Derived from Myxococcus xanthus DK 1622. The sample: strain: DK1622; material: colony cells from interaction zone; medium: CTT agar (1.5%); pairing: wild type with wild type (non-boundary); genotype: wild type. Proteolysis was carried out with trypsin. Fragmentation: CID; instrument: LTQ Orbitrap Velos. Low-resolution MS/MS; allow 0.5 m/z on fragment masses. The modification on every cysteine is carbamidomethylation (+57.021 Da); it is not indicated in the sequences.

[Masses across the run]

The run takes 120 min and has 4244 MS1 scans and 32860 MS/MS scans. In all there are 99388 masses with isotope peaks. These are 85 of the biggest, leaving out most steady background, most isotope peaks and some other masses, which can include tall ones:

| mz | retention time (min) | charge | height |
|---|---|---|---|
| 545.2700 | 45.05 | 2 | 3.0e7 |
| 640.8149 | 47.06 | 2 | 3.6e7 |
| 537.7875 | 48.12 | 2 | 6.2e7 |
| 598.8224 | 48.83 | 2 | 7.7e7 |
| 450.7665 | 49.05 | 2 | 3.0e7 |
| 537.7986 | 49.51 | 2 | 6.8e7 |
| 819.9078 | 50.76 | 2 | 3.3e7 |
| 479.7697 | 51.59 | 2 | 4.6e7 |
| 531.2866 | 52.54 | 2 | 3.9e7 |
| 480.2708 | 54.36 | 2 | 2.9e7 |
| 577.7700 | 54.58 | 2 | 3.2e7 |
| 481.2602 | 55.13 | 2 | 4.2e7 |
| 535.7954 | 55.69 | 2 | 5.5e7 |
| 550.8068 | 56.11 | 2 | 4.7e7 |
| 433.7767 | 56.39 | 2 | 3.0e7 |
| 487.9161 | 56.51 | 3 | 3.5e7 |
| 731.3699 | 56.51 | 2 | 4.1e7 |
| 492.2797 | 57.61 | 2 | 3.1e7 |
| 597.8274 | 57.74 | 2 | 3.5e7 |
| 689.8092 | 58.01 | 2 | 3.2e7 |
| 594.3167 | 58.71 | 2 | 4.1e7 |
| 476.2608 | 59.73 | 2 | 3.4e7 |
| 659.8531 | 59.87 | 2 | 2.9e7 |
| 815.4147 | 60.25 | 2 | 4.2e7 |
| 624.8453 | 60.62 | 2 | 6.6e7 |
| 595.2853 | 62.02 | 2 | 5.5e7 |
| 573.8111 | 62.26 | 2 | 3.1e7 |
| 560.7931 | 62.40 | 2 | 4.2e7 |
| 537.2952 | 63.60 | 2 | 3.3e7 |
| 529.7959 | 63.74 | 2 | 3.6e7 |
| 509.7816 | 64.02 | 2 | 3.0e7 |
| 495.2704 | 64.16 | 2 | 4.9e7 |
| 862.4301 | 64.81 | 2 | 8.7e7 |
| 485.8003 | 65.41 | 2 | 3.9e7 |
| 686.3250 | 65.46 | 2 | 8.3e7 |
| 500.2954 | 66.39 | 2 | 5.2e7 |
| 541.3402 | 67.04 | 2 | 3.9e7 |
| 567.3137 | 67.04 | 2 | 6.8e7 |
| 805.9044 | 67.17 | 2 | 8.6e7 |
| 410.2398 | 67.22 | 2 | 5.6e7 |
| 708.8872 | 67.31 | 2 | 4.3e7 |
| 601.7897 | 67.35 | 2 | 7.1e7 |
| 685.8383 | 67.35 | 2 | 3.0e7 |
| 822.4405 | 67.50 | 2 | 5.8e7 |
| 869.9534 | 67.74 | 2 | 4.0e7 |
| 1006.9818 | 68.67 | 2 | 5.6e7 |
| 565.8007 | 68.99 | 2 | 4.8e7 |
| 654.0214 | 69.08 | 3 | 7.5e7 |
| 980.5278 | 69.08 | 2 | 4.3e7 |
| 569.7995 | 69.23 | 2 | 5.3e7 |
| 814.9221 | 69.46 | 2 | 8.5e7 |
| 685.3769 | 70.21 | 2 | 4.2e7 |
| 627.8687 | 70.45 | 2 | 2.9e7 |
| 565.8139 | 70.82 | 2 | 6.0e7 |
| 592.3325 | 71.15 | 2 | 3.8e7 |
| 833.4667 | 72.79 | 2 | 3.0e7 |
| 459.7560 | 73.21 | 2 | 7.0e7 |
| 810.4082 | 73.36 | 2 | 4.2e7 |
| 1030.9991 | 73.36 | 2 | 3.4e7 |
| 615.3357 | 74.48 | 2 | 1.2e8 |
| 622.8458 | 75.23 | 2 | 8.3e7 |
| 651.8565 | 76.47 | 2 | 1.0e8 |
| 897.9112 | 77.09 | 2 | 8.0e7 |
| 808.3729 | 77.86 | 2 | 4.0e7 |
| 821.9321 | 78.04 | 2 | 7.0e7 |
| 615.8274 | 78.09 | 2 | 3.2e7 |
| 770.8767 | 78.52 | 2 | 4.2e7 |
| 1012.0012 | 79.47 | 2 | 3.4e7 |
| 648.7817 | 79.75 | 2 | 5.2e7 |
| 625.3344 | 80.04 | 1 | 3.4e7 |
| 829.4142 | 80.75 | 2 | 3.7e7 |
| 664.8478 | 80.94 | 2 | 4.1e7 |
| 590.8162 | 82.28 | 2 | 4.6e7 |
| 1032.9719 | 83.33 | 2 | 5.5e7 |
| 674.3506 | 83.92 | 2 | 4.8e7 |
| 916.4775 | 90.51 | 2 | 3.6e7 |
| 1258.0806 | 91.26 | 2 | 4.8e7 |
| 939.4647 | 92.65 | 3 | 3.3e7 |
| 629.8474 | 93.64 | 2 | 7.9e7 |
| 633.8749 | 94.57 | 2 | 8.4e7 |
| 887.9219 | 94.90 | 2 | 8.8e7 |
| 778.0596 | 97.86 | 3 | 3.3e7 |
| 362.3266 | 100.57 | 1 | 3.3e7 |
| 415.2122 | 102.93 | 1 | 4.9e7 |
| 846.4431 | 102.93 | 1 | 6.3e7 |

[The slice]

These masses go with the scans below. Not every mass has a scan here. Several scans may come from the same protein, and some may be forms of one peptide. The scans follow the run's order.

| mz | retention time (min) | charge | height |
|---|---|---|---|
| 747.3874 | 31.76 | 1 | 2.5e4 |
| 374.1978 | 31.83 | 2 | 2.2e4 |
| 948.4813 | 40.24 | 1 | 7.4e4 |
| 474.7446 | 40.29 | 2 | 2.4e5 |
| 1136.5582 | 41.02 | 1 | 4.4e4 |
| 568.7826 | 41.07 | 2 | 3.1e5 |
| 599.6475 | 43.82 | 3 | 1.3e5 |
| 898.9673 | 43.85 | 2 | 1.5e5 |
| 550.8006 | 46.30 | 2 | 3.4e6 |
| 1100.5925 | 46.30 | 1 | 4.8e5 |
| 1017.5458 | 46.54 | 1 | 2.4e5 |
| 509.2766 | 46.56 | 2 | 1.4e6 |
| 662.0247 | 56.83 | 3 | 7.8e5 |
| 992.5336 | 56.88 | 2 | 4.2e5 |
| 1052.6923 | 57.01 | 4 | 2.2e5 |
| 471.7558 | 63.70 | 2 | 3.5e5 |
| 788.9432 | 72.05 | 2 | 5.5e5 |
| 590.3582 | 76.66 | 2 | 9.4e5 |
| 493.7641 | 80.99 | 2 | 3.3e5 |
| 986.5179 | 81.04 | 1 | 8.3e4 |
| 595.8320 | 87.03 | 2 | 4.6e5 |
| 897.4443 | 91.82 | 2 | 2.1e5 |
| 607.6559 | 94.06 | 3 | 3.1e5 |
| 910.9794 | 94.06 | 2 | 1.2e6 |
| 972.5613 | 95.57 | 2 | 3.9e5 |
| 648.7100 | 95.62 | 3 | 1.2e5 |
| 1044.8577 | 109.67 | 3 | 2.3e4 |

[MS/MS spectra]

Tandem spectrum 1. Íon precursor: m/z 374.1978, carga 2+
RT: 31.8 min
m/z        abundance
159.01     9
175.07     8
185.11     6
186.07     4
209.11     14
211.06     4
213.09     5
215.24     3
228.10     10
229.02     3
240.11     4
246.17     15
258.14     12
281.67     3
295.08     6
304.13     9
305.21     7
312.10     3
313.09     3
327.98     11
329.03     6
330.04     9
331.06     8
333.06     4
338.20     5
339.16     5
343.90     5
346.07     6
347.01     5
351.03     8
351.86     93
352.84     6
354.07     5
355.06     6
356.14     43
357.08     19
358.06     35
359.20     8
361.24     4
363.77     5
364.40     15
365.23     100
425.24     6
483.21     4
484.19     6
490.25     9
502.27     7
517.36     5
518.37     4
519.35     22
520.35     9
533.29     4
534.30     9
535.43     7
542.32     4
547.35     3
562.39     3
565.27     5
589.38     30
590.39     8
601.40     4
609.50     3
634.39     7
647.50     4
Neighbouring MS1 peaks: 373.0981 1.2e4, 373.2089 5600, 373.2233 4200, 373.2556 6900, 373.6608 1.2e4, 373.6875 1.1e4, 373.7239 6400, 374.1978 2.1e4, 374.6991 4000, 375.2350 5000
Annotated peaks:
- y2 +VK, 246.17
- y3 +D, 361.24
- y4 +E, 490.25
- y5 +V, 589.38
- b2 +AS, 159.01
- b3 +V, 258.14
- b5 +ED, 502.27
- y2-H2O, 228.10
- b3-H2O, 240.11
- b5-H2O, 484.19
- parent-H2O(2+), 365.23
- y5 iso1, 590.39
Sequence: ASVEDVK
How sure: 99%

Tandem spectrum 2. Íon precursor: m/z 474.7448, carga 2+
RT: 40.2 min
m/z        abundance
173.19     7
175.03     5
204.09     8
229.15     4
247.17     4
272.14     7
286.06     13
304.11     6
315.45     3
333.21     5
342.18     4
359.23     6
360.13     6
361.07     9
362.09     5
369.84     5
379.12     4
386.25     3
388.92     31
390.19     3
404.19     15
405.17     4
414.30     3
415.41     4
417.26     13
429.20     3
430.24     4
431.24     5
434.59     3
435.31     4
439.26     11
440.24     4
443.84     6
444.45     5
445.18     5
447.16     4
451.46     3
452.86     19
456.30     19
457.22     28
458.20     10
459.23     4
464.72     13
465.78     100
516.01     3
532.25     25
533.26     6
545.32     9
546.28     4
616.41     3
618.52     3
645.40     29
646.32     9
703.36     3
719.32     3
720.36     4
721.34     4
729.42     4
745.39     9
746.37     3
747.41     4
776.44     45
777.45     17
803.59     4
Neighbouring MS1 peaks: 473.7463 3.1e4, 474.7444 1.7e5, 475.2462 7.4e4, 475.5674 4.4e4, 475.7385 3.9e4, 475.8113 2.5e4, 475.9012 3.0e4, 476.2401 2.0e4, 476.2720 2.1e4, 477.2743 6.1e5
Annotated peaks:
- y2 +GK, 204.09
- y3 +E, 333.21
- y4 +A, 404.19
- y5 +Q, 532.25
- y6 +L, 645.40
- y7 +M, 776.44
- y7(2+), 388.92
- y8(2+) +T, 439.26
- b2 +AT, 173.19
- b3 +M, 304.11
- b4 +L, 417.26
- b5 +Q, 545.32
- b6 +A, 616.41
- b7 +E, 745.39
- y4-H2O, 386.25
- b3-H2O, 286.06
- parent-H2O(2+), 465.78
- y4 iso1, 405.17
- y5 iso1, 533.26
- b5 iso1, 546.28
- y6 iso1, 646.32
- b7 iso1, 746.37
- y7 iso1, 777.45
Sequence: ATMLQAEGK
How sure: 99%

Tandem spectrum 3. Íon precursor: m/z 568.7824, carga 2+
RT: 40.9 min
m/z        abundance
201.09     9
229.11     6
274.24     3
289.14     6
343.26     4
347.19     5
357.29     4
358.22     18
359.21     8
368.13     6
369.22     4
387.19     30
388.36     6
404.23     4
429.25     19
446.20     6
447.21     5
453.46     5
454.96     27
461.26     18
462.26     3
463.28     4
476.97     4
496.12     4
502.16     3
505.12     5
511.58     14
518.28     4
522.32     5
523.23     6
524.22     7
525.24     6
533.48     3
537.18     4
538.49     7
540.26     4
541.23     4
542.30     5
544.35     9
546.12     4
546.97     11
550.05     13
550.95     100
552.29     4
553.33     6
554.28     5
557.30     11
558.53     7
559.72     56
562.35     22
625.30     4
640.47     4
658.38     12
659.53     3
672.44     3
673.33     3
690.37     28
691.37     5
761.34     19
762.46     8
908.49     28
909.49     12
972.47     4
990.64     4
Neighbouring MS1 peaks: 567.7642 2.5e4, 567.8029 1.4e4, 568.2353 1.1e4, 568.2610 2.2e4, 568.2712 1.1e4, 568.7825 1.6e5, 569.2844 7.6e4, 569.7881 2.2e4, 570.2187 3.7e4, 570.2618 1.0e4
Annotated peaks:
- y3 +AAK, 289.14
- y4 +D, 404.23
- y5 +G, 461.26
- y6 +T, 562.35
- y7 +Q, 690.37
- y8 +A, 761.34
- y9 +F, 908.49
- y9(2+), 454.96
- b2 +EV, 229.11
- y4-NH3, 387.19
- y6-H2O, 544.35
- y7-H2O, 672.44
- y7-NH3, 673.33
- b3-H2O, 358.22
- b4-H2O, 429.25
- b5-H2O, 557.30
- b6-H2O, 658.38
- b10-H2O, 972.47
- a2 or y2-NH3, 201.09
- parent-H2O(2+), 559.72
- y4-NH3 iso1, 388.36
- y5 iso1, 462.26
- b6-H2O iso1, 659.53
- y7 iso1, 691.37
- y8 iso1, 762.46
- y9 iso1, 909.49
Sequence: EVFAQTGDAAK
How sure: 99%

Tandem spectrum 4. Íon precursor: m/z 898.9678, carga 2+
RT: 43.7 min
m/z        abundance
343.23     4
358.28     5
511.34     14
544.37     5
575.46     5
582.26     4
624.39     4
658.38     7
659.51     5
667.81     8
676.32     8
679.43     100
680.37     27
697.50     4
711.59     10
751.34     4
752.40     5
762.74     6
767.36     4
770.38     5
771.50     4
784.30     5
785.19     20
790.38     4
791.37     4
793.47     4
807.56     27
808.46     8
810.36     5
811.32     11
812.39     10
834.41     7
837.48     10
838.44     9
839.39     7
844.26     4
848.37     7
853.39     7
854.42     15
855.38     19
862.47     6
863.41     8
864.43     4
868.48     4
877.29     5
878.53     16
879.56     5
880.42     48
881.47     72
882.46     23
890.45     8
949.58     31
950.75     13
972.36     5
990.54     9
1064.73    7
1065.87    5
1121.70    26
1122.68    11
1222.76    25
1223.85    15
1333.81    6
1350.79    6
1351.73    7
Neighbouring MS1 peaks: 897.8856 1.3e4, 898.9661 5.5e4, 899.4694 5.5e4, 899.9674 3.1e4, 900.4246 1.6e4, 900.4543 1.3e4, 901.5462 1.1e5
Against scan 3, the neutral mass is about 660.37 Da heavier. Shifted by that mass: scan 3's y3 to 949.58 (y10 here), y4 to 1064.73 (y11 here), y5 to 1121.70 (y12 here), y6 to 1222.76 (y13 here), y7 to 1350.79 (y14 here).
Annotated peaks:
- y3 +PAR, 343.23
- y5 +PA, 511.34
- y6 +A, 582.26
- y7 +P, 679.43
- y8 +K, 807.56
- y9 +A, 878.53
- y10 +A, 949.58
- y11 +D, 1064.73
- y12 +G, 1121.70
- y13 +T, 1222.76
- y14 +Q, 1350.79
- y15(2+) +A, 711.59
- y16(2+) +F, 785.19
- b5, 575.46
- b6 +T, 676.32
- b8 +GD, 848.37
- b10 +AA, 990.54
- y14-NH3, 1333.81
- b3-H2O, 358.28
- b6-H2O, 658.38
- y7 iso1, 680.37
- y8 iso1, 808.46
- y9 iso1, 879.56
- y10 iso1, 950.75
- y11 iso1, 1065.87
- y12 iso1, 1122.68
- y13 iso1, 1223.85
Sequence: EVFAQTGDAAKPAPAPAR
How sure: 99%

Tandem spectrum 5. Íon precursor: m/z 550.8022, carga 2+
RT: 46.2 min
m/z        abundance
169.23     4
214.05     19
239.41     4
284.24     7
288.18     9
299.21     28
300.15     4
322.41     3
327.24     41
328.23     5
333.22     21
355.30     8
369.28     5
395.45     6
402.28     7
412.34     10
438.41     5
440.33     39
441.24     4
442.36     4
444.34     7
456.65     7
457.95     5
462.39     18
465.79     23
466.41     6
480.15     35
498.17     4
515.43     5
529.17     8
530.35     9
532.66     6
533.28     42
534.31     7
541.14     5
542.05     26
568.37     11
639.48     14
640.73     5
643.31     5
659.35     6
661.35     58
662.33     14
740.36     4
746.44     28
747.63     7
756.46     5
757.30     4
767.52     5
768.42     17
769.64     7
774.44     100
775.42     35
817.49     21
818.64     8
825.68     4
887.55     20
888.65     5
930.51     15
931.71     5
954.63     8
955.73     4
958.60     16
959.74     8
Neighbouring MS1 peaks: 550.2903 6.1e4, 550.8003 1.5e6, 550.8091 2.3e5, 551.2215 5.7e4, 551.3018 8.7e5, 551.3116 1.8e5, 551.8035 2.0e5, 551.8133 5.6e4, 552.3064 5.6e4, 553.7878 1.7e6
Annotated peaks:
- y3 +GEK, 333.22
- y4 +E, 462.39
- y5 +A, 533.28
- y6 +Q, 661.35
- y7 +L, 774.44
- y8 +I, 887.55
- y9 +A, 958.60
- y9(2+), 480.15
- b3 +AAA, 214.05
- b4 +I, 327.24
- b5 +L, 440.33
- b6 +Q, 568.37
- b7 +A, 639.48
- b8 +E, 768.42
- b10 +GE, 954.63
- y6-H2O, 643.31
- y7-H2O, 756.46
- a4, 299.21
- a5, 412.34
- parent-H2O(2+), 542.05
- b5 iso1, 441.24
- y5 iso1, 534.31
- y6 iso1, 662.33
- y7 iso1, 775.42
- y8 iso1, 888.65
- b10 iso1, 955.73
- y9 iso1, 959.74
Sequence: AAAILQAEGEK
How sure: 99%

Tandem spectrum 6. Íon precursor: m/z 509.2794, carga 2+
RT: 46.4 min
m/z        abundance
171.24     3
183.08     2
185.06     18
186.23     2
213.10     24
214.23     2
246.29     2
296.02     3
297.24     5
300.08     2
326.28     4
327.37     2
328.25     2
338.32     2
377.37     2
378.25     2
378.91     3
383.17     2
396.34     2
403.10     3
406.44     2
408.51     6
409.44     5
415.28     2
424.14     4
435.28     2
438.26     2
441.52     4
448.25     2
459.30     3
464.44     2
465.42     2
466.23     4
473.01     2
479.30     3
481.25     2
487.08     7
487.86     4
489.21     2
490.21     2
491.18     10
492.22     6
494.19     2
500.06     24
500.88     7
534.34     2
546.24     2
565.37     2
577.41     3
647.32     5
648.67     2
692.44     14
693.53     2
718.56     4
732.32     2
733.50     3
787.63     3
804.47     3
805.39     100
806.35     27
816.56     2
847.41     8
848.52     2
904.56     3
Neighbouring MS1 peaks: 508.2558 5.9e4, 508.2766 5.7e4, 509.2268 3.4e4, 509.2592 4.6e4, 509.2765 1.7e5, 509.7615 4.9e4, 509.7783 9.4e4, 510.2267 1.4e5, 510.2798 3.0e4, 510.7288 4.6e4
Annotated peaks:
- y3 +TEK, 377.37
- y4 +A, 448.25
- y5 +E, 577.41
- y6 +D, 692.44
- y7 +L, 805.39
- y8 +V, 904.56
- b2 +IV, 213.10
- b3 +L, 326.28
- b4 +D, 441.52
- a2, 185.06
- parent-H2O(2+), 500.06
- y6 iso1, 693.53
- y7 iso1, 806.35
Sequence: IVLDEATEK
How sure: 99%

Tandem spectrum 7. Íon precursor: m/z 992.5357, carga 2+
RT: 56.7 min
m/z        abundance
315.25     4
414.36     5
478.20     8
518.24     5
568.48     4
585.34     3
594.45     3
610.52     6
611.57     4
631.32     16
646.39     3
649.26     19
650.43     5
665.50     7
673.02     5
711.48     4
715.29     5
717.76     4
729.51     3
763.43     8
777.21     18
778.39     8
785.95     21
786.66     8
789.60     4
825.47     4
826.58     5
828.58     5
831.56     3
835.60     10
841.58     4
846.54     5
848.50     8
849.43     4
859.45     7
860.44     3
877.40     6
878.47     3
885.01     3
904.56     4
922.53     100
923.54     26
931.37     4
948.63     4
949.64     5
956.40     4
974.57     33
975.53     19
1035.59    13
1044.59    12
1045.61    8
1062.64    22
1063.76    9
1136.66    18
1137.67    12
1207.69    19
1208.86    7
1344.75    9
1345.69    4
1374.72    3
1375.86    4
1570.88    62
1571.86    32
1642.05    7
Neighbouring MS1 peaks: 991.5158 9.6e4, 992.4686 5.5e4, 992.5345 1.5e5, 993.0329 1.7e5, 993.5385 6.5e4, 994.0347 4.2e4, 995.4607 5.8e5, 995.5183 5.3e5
Annotated peaks:
- y6, 610.52
- y7 +T, 711.48
- y9 +GG, 825.47
- y10 +P, 922.53
- y11 +L, 1035.59
- y11(2+), 518.24
- y12 +T, 1136.66
- y13 +A, 1207.69
- y14 +H, 1344.75
- y14(2+), 673.02
- y16 +PE, 1570.88
- y16(2+), 785.95
- y17(2+) +V, 835.60
- y18(2+) +V, 885.01
- b3 +NTV, 315.25
- b4 +V, 414.36
- b8, 848.50
- b10 +TL, 1062.64
- b14, 1374.72
- y10-H2O, 904.56
- b8-NH3, 831.56
- b9-H2O, 931.37
- b10-H2O, 1044.59
- y16-H2O(2+) or b7, 777.21
- b8 iso1, 849.43
- y10 iso1, 923.54
- b10-H2O iso1, 1045.61
- b10 iso1, 1063.76
- y12 iso1, 1137.67
- y13 iso1, 1208.86
- y14 iso1, 1345.69
- b14 iso1, 1375.86
- y16 iso1, 1571.86
Sequence: NTVVPEHATLPGGTPAVAPR
How sure: 99%

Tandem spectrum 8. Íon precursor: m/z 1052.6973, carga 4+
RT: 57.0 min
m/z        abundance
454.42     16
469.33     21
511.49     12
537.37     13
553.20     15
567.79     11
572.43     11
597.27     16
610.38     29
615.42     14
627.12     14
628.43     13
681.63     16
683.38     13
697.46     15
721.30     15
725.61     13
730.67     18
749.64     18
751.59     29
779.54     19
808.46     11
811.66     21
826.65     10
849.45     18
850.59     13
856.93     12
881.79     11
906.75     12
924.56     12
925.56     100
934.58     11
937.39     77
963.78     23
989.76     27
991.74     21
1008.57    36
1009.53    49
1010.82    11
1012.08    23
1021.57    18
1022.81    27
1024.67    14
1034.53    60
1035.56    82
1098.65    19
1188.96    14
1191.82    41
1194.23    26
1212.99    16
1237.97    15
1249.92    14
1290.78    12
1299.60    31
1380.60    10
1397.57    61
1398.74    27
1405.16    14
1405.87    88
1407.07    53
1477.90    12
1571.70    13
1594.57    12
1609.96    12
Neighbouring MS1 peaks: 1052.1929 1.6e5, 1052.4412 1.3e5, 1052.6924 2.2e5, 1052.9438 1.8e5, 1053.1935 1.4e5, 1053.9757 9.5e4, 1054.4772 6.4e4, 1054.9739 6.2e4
Annotated peaks: none made
Sequence: no reliable match

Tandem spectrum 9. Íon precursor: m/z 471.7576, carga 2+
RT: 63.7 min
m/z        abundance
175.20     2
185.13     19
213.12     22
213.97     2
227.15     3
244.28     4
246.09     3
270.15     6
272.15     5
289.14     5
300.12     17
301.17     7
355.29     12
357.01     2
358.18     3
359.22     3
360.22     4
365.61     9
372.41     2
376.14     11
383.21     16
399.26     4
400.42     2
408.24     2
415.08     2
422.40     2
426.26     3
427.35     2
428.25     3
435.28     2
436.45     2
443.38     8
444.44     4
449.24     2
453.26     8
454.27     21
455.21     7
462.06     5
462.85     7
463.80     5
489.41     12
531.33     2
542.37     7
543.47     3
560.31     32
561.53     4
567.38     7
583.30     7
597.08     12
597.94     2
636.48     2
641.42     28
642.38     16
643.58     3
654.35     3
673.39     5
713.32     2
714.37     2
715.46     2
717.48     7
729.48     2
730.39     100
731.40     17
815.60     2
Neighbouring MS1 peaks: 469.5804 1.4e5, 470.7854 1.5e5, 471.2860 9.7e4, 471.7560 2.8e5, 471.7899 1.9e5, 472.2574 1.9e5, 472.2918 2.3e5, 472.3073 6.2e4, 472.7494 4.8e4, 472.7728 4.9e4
Annotated peaks:
- y2 +HN, 270.15
- y3 +I, 383.21
- y4 +A, 454.27
- y5 +E, 583.30
- y6 +F, 730.39
- y6(2+), 365.61
- b2 +LV, 213.12
- b3 +F, 360.22
- b4 +E, 489.41
- b5 +A, 560.31
- b6 +I, 673.39
- y6-NH3, 713.32
- b5-H2O, 542.37
- a2, 185.13
- y4 iso1, 455.21
- y6 iso1, 731.40
Sequence: LVFEAIHN
How sure: 99%

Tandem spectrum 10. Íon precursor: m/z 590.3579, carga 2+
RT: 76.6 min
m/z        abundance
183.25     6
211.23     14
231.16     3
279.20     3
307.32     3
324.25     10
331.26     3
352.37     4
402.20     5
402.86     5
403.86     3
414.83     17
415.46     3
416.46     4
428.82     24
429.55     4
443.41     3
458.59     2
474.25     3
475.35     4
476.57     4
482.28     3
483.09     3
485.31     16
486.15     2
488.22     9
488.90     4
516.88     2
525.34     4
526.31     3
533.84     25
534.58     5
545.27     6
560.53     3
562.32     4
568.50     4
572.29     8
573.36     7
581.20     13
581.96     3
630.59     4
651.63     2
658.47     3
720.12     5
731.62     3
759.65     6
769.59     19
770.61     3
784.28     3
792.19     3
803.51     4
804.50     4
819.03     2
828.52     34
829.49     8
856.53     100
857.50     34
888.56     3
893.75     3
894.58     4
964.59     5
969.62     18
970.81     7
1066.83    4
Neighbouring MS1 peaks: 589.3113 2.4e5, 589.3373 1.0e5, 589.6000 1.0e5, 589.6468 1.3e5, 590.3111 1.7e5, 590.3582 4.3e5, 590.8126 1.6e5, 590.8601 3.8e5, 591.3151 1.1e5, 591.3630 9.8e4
Annotated peaks:
- y5, 545.27
- y6 +L, 658.47
- y8 +PT, 856.53
- y8(2+), 428.82
- y9 +L, 969.62
- y9(2+), 485.31
- y10(2+) +P, 533.84
- b2 +IP, 211.23
- b3 +L, 324.25
- a2, 183.25
- parent-H2O(2+), 581.20
- y8 iso1, 857.50
- y9 iso1, 970.81
Sequence: IPLPTLEAVAR
How sure: 99%

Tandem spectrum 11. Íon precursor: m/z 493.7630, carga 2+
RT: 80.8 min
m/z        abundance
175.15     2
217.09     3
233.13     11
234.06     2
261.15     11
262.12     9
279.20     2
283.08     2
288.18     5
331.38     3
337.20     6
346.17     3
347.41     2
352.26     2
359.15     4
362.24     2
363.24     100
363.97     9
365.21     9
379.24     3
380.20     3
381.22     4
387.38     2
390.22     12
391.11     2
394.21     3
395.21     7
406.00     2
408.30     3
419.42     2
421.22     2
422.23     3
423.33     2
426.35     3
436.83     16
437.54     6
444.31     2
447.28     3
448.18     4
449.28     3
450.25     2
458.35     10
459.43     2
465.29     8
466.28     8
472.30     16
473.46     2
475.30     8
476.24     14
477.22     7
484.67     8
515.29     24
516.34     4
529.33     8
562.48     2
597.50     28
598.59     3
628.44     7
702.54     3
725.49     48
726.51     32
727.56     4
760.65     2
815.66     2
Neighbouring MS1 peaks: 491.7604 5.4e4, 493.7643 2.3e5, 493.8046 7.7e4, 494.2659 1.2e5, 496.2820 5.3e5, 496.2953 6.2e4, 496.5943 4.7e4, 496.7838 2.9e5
Annotated peaks:
- y1 +R, 175.15
- y3 +PW, 458.35
- y4 +G, 515.29
- y5 +L, 628.44
- y6 +P, 725.49
- y6(2+), 363.24
- y7(2+) +F, 436.83
- y8(2+) +G, 465.29
- b3 +GGF, 262.12
- b4 +P, 359.15
- b5 +L, 472.30
- b6 +G, 529.33
- parent-H2O(2+), 484.67
- y3 iso1, 459.43
- b5 iso1, 473.46
- y4 iso1, 516.34
Sequence: GGFPLGPWR
How sure: 95%

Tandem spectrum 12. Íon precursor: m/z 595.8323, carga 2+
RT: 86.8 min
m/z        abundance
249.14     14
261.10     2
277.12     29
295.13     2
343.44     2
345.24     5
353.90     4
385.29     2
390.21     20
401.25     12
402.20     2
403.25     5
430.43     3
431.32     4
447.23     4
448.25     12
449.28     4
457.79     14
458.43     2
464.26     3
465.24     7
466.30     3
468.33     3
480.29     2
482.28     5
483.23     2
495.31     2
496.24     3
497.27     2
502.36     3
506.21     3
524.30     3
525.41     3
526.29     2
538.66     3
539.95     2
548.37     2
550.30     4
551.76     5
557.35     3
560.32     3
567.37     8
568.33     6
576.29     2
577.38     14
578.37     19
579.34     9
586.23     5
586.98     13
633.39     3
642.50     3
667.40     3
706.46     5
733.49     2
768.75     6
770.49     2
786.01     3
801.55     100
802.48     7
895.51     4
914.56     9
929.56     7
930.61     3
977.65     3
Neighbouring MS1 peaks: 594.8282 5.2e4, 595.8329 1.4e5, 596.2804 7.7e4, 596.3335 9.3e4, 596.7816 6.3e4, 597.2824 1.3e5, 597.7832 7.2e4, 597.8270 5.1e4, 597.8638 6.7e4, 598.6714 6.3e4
Annotated peaks:
- y5, 557.35
- y7 +PF, 801.55
- y7(2+), 401.25
- y8 +I, 914.56
- y8(2+), 457.79
- b2 +YL, 277.12
- b3 +I, 390.21
- b6 +PFV, 733.49
- a2, 249.14
- parent-H2O(2+), 586.98
- y7 iso1, 802.48
Sequence: YLIPFVDAPR
How sure: 98%

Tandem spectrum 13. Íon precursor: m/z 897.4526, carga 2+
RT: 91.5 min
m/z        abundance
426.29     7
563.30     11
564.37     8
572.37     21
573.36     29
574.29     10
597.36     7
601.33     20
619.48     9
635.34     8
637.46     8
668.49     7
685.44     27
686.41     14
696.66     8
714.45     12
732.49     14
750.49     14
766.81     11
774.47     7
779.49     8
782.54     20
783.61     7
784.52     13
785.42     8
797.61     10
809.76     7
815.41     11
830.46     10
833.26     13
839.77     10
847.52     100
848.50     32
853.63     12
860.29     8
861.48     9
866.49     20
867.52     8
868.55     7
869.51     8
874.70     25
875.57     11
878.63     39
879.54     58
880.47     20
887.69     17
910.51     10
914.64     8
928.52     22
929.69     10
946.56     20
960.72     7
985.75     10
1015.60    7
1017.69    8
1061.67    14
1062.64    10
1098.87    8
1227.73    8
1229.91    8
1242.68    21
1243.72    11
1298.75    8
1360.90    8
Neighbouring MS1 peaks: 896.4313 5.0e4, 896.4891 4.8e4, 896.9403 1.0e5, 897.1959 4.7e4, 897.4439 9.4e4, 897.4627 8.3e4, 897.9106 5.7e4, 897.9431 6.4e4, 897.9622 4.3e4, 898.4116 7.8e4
Annotated peaks:
- y6, 601.33
- y7 +I, 714.45
- y9 +EA, 914.64
- y10 +A, 985.75
- y12 +EL, 1227.73
- y13 +A, 1298.75
- y14(2+) +A, 685.44
- y16(2+) +HS, 797.61
- y17(2+) +A, 833.26
- b12(2+), 597.36
- a7, 668.49
Sequence: EAHSAAELAEAIQALGGR
How sure: 90%
Next best: SMLDGDITIPGFGGVEGK isolated at M+1 [5%]

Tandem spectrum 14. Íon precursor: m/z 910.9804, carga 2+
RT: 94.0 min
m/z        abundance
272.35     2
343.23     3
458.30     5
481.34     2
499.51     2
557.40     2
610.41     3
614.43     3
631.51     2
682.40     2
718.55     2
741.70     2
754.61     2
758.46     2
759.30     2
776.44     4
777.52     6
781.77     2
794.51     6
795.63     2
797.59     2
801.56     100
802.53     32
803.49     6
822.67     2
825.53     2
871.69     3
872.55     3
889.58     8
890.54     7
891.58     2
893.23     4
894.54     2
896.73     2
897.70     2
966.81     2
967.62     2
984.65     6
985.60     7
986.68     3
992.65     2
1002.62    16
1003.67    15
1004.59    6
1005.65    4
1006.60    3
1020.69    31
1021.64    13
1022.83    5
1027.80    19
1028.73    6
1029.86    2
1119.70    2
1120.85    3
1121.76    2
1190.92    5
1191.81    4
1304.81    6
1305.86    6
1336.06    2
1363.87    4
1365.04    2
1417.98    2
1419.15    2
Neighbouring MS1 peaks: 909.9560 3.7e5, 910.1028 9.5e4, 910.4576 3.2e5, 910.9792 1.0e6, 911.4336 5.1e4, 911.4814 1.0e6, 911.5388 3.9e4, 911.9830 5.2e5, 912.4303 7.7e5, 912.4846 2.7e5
Compared with scan 12, the neutral mass is about 630.30 Da heavier. The peaks in common include scan 12's y5 and y7. Moved by the same mass: scan 12's b3 to 1020.69 (b10 here), b6 to 1363.87 (b13 here).
Annotated peaks:
- y3 +APR, 343.23
- y4 +D, 458.30
- y5 +V, 557.40
- y7 +PF, 801.56
- y9 +LI, 1027.80
- y10 +Y, 1190.92
- y11 +N, 1304.81
- b7, 631.51
- b8 +Y, 794.51
- b10 +LI, 1020.69
- b13 +PFV, 1363.87
- y8-H2O, 896.73
- b7-NH3, 614.43
- b8-H2O, 776.44
- b8-NH3, 777.52
- b9-H2O, 889.58
- b10-H2O, 1002.62
- a10, 992.65
- b8 iso1, 795.63
- y7 iso1, 802.53
- b10 iso1, 1021.64
- y9 iso1, 1028.73
- y10 iso1, 1191.81
- y11 iso1, 1305.86
- b13 iso1, 1365.04
Sequence: TASSGLNYLIPFVDAPR
How sure: 99%

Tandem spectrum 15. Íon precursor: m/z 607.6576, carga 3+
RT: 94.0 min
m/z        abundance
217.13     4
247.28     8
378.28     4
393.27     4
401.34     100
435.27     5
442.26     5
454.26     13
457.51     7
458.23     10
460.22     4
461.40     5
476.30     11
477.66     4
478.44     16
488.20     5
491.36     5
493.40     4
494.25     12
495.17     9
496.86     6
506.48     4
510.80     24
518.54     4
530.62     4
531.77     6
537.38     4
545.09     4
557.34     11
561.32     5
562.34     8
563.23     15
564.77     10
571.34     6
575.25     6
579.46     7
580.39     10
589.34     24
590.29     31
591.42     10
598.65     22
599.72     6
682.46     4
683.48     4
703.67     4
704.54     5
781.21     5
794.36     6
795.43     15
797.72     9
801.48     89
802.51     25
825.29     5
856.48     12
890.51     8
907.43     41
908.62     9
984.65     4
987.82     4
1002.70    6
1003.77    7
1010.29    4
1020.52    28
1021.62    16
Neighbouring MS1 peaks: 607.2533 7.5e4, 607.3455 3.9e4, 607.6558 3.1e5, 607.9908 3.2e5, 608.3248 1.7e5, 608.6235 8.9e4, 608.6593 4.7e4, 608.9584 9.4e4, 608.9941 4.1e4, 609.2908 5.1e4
Same neutral mass as scan 14, at another charge and at about the same time. Shared peaks include that scan's b8, b10, y4, y5 and y7.
Annotated peaks:
- y4, 458.23
- y5 +V, 557.34
- y7 +PF, 801.48
- y7(2+), 401.34
- b8, 794.36
- b9 +L, 907.43
- b9(2+), 454.26
- b10 +I, 1020.52
- b10(2+), 510.80
- b13(2+) +PFV, 682.46
- y7 iso1, 802.51
- b9 iso1, 908.62
- b10 iso1, 1021.62
Sequence: TASSGLNYLIPFVDAPR
How sure: 98%

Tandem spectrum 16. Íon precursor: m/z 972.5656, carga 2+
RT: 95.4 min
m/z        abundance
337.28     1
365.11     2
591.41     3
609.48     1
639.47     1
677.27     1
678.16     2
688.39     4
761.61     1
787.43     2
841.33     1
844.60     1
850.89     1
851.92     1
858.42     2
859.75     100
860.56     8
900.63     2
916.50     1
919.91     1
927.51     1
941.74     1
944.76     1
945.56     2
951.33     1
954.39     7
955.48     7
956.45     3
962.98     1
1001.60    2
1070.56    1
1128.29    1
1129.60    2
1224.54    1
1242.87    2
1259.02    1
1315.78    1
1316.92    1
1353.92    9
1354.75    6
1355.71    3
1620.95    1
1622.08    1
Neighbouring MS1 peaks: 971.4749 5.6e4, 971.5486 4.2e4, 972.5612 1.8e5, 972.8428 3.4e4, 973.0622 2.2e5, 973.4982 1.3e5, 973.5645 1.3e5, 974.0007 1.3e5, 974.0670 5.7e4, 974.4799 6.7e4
Annotated peaks:
- y13, 1353.92
- y17(2+), 859.75
- b6, 591.41
- b7 +P, 688.39
- b10 +PAV, 955.48
- b10 iso1, 956.45
- y13 iso1, 1354.75
Sequence: LLPGPLPPAVLDTATELAR
How sure: 90%

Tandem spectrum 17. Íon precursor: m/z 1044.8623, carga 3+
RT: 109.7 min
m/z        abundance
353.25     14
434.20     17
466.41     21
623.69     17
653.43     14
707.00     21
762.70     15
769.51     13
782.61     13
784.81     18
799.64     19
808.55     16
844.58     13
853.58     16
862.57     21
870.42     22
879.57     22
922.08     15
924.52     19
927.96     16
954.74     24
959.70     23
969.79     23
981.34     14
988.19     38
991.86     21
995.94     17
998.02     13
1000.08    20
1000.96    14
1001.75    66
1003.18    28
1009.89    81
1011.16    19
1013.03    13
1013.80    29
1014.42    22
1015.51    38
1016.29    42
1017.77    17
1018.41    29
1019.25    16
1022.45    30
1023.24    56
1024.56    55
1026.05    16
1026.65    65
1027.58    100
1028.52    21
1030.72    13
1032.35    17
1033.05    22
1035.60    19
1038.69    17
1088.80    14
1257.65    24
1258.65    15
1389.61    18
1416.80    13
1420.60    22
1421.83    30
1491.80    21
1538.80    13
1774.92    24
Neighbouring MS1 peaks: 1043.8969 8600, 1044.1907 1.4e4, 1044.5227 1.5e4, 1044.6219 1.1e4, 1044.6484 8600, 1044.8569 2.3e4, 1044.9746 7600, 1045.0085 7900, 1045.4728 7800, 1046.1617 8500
Annotated peaks: none made
Sequence: not identified

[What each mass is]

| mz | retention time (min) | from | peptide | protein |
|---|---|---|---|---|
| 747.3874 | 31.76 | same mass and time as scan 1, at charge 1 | ASVEDVK | Corrinoid adenosyltransferase (Q1CZU5) |
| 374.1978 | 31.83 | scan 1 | ASVEDVK | Corrinoid adenosyltransferase (Q1CZU5) |
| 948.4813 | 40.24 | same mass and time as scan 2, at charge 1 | ATMLQAEGK | Protein QmcA (Q1D5A9) |
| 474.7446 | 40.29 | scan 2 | ATMLQAEGK | Protein QmcA (Q1D5A9) |
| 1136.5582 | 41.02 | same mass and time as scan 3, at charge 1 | EVFAQTGDAAK | Protein QmcA (Q1D5A9) |
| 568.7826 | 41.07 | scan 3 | EVFAQTGDAAK | Protein QmcA (Q1D5A9) |
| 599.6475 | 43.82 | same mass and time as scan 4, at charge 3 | EVFAQTGDAAKPAPAPAR | Protein QmcA (Q1D5A9) |
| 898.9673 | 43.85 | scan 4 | EVFAQTGDAAKPAPAPAR | Protein QmcA (Q1D5A9) |
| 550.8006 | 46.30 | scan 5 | AAAILQAEGEK | Protein QmcA (Q1D5A9) |
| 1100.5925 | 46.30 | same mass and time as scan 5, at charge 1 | AAAILQAEGEK | Protein QmcA (Q1D5A9) |
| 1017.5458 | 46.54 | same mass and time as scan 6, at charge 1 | IVLDEATEK | Protein QmcA (Q1D5A9) |
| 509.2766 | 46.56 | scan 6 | IVLDEATEK | Protein QmcA (Q1D5A9) |
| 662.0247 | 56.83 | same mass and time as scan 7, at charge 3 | NTVVPEHATLPGGTPAVAPR | Protein QmcA (Q1D5A9) |
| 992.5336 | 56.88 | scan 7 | NTVVPEHATLPGGTPAVAPR | Protein QmcA (Q1D5A9) |
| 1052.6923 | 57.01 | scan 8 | no label | - |
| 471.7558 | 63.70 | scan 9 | LVFEAIHN | Protein QmcA (Q1D5A9) |
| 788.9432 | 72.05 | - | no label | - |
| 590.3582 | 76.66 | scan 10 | IPLPTLEAVAR | purK |
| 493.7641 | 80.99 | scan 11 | GGFPLGPWR | purK |
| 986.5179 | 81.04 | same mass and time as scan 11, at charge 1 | GGFPLGPWR | purK |
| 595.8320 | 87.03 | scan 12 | YLIPFVDAPR | Protein QmcA (Q1D5A9) |
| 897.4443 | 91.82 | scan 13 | EAHSAAELAEAIQALGGR | purK |
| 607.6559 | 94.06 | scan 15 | TASSGLNYLIPFVDAPR | Protein QmcA (Q1D5A9) |
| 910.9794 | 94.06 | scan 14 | TASSGLNYLIPFVDAPR | Protein QmcA (Q1D5A9) |
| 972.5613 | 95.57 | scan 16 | LLPGPLPPAVLDTATELAR | purK |
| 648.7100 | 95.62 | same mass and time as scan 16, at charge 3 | LLPGPLPPAVLDTATELAR | purK |
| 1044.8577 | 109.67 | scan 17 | no label | - |

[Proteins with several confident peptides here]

- Scans 2, 3, 4, 5, 6, 7, 9, 12, 14 and 15: 9 peptides of Protein QmcA (MXAN_3984, Q1D5A9). These scans cover residues 42-58, 156-164, 209-219, 243-251, 257-264, 308-325 and 338-357 of its 368 residues.
- Scans 10, 11, 13 and 16: 4 peptides of N5-carboxyaminoimidazole ribonucleotide synthase (purK, Q1D9C0). These scans cover residues 81-91, 118-144 and 223-241 of its 380 residues.